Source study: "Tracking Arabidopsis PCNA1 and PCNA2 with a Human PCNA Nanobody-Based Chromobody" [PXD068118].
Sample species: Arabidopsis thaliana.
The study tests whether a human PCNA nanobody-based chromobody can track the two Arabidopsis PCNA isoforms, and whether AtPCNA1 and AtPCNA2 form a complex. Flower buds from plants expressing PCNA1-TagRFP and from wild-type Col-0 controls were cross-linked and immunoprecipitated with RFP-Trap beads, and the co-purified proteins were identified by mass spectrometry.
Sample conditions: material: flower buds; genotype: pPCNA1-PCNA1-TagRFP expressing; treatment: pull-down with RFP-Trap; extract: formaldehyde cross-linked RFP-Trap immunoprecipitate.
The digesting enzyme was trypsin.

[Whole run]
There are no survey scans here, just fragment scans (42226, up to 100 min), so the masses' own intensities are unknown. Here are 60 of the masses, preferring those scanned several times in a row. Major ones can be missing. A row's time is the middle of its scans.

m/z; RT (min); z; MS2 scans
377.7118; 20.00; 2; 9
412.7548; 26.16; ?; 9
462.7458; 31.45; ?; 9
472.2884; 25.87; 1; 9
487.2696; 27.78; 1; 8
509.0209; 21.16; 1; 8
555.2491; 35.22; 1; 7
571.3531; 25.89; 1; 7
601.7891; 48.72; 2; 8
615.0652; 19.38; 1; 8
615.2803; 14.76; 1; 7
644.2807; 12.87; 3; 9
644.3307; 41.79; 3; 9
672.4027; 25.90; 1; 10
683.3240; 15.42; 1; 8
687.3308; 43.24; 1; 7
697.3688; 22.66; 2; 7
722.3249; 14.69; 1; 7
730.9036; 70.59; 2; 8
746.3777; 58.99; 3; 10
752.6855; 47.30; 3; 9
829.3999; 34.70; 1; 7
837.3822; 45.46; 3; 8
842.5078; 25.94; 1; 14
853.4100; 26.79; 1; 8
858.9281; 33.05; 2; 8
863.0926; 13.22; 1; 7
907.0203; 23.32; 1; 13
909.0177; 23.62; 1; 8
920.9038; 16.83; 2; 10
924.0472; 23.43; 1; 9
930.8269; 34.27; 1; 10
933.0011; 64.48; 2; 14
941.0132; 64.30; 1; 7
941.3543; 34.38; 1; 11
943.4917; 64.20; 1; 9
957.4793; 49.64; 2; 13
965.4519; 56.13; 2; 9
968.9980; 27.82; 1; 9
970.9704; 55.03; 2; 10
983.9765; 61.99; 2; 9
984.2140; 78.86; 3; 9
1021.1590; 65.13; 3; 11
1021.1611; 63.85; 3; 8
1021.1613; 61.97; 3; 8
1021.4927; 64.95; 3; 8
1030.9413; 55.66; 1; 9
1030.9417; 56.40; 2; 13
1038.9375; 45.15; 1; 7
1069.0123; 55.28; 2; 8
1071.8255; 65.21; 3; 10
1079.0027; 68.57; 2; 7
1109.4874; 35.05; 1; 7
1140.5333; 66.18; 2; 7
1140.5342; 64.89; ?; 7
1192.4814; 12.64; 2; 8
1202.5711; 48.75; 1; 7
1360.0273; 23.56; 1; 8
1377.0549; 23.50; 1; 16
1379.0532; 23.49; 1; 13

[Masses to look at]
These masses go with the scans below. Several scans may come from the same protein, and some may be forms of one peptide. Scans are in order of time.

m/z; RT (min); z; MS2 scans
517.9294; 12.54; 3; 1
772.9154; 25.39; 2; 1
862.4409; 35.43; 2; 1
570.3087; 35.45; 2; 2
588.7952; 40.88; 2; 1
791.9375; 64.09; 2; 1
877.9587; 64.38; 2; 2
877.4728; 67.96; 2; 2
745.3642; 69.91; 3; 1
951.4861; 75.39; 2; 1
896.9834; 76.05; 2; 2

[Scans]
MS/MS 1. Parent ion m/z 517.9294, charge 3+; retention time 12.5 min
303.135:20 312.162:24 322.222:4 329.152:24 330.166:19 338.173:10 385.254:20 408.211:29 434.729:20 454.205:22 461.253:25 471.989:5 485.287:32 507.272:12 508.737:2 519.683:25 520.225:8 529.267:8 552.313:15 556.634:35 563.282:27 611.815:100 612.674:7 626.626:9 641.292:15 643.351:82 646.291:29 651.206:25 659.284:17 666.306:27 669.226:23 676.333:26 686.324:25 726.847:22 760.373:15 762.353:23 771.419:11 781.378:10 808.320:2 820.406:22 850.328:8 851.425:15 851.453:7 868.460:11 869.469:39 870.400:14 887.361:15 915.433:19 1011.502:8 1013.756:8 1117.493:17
Hits:
- VTEPDAAPQPDGAKR (confidence 99%)
Peak assignments: 611.815 (y_12(2+)), 643.351 (y_6), 408.211 (y_12(3+)), 563.282 (y_11(2+)), 666.306 (b_7-18), 676.333 (y_13(2+)), 461.253 (y_9-18(2+)), 726.847 (y_14(2+)), 434.729 (y_8(2+)), 330.166 (b_3), 851.425 (y_8-17), 771.419 (y_7), 868.460 (y_8), 781.378 (b_8), 529.267 (y_5-17)

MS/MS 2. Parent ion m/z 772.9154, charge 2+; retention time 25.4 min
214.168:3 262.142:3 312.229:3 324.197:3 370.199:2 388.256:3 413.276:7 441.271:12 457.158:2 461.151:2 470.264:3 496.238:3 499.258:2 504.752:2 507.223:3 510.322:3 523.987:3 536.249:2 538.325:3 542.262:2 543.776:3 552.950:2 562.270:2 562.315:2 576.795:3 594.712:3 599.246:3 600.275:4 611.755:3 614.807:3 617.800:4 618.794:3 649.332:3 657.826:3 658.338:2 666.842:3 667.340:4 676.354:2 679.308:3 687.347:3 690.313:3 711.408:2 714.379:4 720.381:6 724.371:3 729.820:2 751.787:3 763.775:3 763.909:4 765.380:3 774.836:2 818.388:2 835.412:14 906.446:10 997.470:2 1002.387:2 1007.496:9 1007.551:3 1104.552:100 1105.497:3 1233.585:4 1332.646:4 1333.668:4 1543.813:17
Hits:
- VIVEPTAN(+0.98)GTSSLQK (confidence 99%)
Peak assignments: 1104.552 (y_11), 835.412 (y_8), 441.271 (b_4), 906.446 (y_9), 1007.496 (y_10), 413.276 (a_4), 720.381 (y_7), 1332.646 (y_13), 667.340 (y_13(2+) M+1), 763.909 (p-18(2+)), 714.379 (y_14-18(2+)), 1233.585 (y_12), 657.826 (y_13-18(2+)), 388.256 (y_3), 543.776 (y_11-18(2+)), 666.842 (y_13(2+)), 312.229 (b_3), 538.325 (b_5), 562.315 (y_5), 818.388 (y_8-17)

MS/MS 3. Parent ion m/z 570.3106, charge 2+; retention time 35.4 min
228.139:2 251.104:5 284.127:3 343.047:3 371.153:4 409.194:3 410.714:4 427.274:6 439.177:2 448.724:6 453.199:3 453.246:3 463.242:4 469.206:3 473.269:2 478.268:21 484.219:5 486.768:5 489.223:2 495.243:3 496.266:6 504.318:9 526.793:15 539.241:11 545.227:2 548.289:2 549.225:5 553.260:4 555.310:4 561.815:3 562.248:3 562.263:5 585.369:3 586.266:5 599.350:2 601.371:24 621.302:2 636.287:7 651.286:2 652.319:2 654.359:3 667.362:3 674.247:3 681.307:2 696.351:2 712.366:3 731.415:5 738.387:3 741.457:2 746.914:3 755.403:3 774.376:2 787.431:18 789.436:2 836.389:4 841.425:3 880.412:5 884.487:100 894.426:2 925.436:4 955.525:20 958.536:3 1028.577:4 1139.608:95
Hits:
- SPAPGEPPFIK (confidence 99%)
Peak assignments: 884.487 (y_8), 1139.608 (p), 601.371 (y_5), 478.268 (y_9(2+)), 955.525 (y_9), 787.431 (y_7), 526.793 (y_10(2+)), 539.241 (b_6), 504.318 (y_4), 636.287 (b_7), 880.412 (b_9)

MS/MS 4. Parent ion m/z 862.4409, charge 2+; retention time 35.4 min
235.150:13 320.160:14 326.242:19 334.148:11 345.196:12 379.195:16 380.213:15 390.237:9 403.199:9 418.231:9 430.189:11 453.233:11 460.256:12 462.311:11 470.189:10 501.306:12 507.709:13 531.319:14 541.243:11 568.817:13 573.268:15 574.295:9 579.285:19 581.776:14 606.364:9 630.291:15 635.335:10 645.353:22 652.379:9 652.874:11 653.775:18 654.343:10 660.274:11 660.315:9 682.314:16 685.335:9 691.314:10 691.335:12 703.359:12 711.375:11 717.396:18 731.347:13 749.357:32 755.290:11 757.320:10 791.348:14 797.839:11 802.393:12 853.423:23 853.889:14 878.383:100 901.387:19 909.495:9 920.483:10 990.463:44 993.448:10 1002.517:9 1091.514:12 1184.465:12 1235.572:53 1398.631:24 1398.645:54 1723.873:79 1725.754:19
Hits:
- LLVYGSTSEENPVTSK (confidence 90%)
Peak assignments: 1723.873 (p), 1398.645 (y_13), 1235.572 (y_12), 990.463 (y_9), 749.357 (y_14(2+)), 853.423 (p-18(2+)), 645.353 (y_6), 326.242 (b_3), 320.160 (int. VYG), 531.319 (y_5), 1091.514 (y_10), 470.189 (int. EENP), 691.314 (y_13-17(2+))

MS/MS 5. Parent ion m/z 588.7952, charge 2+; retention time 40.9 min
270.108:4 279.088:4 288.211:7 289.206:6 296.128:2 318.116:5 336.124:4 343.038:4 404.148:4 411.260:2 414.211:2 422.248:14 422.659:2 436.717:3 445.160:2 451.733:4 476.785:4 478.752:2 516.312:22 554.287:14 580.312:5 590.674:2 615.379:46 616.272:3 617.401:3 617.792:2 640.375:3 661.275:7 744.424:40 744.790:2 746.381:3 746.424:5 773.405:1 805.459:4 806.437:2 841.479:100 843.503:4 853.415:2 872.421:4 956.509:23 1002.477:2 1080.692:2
Hits:
- GYDPEVIDIR (confidence 99%)
Peak assignments: 841.479 (y_7), 615.379 (y_5), 744.424 (y_6), 956.509 (y_8), 516.312 (y_4), 661.275 (b_6), 336.124 (b_3), 1002.477 (b_9), 478.752 (y_8(2+))

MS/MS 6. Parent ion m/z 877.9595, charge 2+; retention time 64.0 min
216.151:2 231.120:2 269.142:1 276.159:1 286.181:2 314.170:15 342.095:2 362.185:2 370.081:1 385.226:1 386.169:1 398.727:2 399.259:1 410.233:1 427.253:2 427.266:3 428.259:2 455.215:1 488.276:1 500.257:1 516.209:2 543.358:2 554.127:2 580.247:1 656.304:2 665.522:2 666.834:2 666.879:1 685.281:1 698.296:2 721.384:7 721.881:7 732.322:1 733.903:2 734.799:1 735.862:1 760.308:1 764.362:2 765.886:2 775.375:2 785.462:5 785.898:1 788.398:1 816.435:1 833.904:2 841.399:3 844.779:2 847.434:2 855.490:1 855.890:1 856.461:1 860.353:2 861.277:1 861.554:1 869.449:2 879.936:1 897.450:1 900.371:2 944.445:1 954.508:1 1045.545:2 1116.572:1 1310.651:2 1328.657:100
Hits:
- AIELPN(+0.98)AMENAGAALIR (confidence 98%)
Peak assignments: 1328.657 (y_13), 314.170 (b_3), 721.881 (y_14(2+) M+1), 721.384 (y_14(2+)), 785.462 (y_8), 841.399 (b_8), 286.181 (a_3), 543.358 (y_5), 1045.545 (y_10), 427.253 (b_4), 869.449 (p-17(2+)), 1310.651 (y_13-18), 1116.572 (y_11), 399.259 (a_4), 785.898 (y_15(2+)), 455.215 (int. ELPN(+0.98))

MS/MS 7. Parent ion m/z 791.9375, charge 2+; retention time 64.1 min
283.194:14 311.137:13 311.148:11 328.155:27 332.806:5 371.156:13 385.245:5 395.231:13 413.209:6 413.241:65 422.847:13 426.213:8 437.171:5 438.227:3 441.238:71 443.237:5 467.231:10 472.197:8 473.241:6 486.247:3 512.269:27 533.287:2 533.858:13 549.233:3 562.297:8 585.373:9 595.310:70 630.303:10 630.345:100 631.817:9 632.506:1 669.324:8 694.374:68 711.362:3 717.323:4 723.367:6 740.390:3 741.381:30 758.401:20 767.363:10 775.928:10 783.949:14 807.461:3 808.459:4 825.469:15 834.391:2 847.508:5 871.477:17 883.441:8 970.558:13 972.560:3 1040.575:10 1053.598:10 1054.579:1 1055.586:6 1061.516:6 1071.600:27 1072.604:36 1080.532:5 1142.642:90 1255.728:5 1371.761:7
Hits:
- (+26.02)-VSDIATVLQPGDTLK (confidence 90%)
Peak assignments: 630.345 (y_6), 1142.642 (y_11), 441.238 (b_4), 595.310 (b_6-18), 694.374 (b_7-18), 413.241 (a_4), 741.381 (y_7-17), 328.155 (b_3), 512.269 (b_5), 1071.600 (y_10), 758.401 (y_7), 871.477 (y_8), 825.469 (b_8), 970.558 (y_9), 371.156 (int. PGDT), 1053.598 (y_10-18), 1255.728 (y_12), 385.245 (int. IATV), 807.461 (b_8-18), 740.390 (y_7-18), 533.287 (y_5), 1054.579 (y_10-17)

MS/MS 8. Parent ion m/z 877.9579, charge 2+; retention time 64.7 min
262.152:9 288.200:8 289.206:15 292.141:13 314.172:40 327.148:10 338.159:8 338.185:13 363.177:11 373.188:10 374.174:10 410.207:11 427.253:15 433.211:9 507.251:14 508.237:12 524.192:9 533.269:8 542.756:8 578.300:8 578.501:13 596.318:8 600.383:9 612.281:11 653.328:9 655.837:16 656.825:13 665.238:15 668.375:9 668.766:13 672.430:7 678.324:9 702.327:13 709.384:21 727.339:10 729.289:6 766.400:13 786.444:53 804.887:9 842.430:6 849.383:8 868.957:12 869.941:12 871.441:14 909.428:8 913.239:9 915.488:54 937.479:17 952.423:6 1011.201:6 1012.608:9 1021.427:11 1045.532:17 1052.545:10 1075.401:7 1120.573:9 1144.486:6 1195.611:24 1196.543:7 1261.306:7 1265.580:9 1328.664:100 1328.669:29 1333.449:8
The same precursor as scan 6. A modification may sit on another residue here, which would move the fragments between the two sites. The peaks in common include that scan's b_3, b_4 and y_13.
Hits:
- AIELPNAMEN(+0.98)AGAALIR (confidence 95%)
Peak assignments: 1328.664 (y_13), 915.488 (y_9), 786.444 (y_8), 314.172 (b_3), 709.384 (b_7), 655.837 (y_13-18(2+)), 427.253 (b_4), 868.957 (p-18(2+)), 1265.580 (b_13-18), 600.383 (y_6), 288.200 (y_2), 842.430 (y_16(2+))

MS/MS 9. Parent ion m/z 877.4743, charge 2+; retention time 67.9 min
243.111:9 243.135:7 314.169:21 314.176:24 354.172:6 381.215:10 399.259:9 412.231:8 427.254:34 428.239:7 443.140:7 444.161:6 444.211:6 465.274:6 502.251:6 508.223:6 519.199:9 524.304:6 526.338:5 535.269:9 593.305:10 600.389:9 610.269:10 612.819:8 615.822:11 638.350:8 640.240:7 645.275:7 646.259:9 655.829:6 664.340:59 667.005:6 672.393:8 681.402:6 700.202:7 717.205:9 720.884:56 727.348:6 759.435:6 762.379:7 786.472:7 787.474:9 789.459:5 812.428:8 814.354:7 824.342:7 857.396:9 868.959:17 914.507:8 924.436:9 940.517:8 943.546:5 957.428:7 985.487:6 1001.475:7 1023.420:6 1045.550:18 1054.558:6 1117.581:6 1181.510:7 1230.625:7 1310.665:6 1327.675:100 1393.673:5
Relative to scan 8, this peptide measures about 0.97 Da lighter. Recurring here: scan 8's b_3, b_4 and y_6. Moved by the same mass: that scan's y_9 to 914.507, y_13 to 1327.675.
Hits:
- AIELPNAMENAGAALIR (confidence 90%)
Peak assignments: 1327.675 (y_13), 664.340 (y_13(2+)), 720.884 (y_14(2+)), 427.254 (b_4), 314.169 (b_3), 1045.550 (y_10), 868.959 (p-17(2+)), 615.822 (y_12(2+)), 600.389 (y_6), 399.259 (a_4), 914.507 (y_9), 638.350 (b_6), 243.135 (int. IE), 1230.625 (y_12), 1310.665 (y_13-17), 524.304 (b_5), 655.829 (y_13-17(2+)), 526.338 (y_5-17)

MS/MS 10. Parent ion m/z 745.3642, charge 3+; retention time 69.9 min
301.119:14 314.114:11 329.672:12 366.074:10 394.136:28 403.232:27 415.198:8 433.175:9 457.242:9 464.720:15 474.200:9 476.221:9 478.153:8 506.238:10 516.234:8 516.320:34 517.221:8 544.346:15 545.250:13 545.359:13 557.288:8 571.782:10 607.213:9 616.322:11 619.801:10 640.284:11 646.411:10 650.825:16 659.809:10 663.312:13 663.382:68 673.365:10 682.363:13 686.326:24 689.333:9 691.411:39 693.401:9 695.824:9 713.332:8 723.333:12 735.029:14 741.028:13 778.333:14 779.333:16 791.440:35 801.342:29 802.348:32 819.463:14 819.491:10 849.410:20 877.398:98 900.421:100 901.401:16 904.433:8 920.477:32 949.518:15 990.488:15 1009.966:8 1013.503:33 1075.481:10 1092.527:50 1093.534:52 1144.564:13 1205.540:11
Hits: unidentified

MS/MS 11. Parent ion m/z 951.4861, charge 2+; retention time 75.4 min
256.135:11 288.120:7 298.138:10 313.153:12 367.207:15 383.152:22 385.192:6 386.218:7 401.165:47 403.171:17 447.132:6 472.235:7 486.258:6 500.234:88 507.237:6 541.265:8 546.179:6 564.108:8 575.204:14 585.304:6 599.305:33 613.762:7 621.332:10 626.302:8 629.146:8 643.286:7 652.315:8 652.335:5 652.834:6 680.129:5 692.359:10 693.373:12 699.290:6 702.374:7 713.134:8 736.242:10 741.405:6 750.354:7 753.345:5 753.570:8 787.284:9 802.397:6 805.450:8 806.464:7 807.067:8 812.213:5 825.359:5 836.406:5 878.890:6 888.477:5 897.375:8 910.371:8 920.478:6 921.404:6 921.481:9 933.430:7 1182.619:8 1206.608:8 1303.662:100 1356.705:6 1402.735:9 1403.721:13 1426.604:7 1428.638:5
Hits:
- (+42.01)-ATEGVVPSAQDIAAEFVR (confidence 90%)
Peak assignments: 1303.662 (y_12), 500.234 (b_5), 401.165 (b_4), 599.305 (b_6), 383.152 (b_4-18), 621.332 (y_5), 692.359 (y_6), 1402.735 (y_13), 1206.608 (y_11), 805.450 (y_7), 288.120 (int. TEG), 652.834 (y_12(2+) M+1), 920.478 (y_8), 652.335 (y_12(2+)), 836.406 (b_9-18)

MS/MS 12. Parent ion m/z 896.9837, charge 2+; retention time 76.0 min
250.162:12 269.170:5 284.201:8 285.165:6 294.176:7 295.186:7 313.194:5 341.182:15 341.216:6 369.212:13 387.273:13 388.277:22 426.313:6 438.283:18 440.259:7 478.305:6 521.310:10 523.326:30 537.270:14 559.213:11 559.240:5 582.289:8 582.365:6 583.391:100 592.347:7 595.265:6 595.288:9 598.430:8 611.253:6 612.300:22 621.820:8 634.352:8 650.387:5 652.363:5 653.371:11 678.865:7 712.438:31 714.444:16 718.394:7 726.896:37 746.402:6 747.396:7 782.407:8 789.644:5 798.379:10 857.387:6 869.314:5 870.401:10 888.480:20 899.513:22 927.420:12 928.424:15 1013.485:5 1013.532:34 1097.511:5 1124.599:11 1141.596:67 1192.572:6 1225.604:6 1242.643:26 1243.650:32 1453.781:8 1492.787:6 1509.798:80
Hits:
- (+42.01)-AGIGPITQDWEPVVIR (confidence 99%)
Peak assignments: 583.391 (y_5), 1509.798 (y_13), 1141.596 (y_9), 726.896 (y_12(2+)), 1013.532 (y_8), 1243.650 (y_10 M+1), 712.438 (y_6), 1242.643 (y_10), 888.480 (p-17(2+)), 341.182 (b_4), 369.212 (int. GPIT), 387.273 (y_3), 559.213 (int. QDWE), 634.352 (b_7-18), 621.820 (y_10(2+)), 718.394 (y_12-17(2+)), 746.402 (y_13-18(2+)), 1225.604 (y_10-17), 1192.572 (b_11-18), 1492.787 (y_13-17), 652.363 (b_7)

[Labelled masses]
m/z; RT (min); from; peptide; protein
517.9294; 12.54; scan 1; VTEPDAAPQPDGAKR; hypothetical protein (A0A7G2E565)
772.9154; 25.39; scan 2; VIVEPTAN(+0.98)GTSSLQK; DEK4
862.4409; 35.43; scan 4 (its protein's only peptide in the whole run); LLVYGSTSEENPVTSK; At3g54980 (rests on one peptide)
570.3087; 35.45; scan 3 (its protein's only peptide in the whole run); SPAPGEPPFIK; BCCP1 (rests on one peptide)
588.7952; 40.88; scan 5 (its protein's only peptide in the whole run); GYDPEVIDIR; PDH-E1 BETA (or a close relative) (rests on one peptide)
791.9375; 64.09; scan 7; (+26.02)-VSDIATVLQPGDTLK; RPS1
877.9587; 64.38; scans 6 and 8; AIELPN(+0.98)AMENAGAALIR; CPN60A1
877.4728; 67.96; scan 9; AIELPNAMENAGAALIR; CPN60A1
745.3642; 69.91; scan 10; not assigned; -
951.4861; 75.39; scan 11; (+42.01)-ATEGVVPSAQDIAAEFVR; hypothetical protein (A0A7G2E565)
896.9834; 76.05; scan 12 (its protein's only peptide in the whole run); (+42.01)-AGIGPITQDWEPVVIR; MBF1A (or a close relative) (rests on one peptide)

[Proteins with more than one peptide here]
- Scans 1 and 11: 2 peptides of hypothetical protein (AT9943_LOCUS5034, A0A7G2E565). These scans cover residues 2-19 and 178-192 of its 439 residues.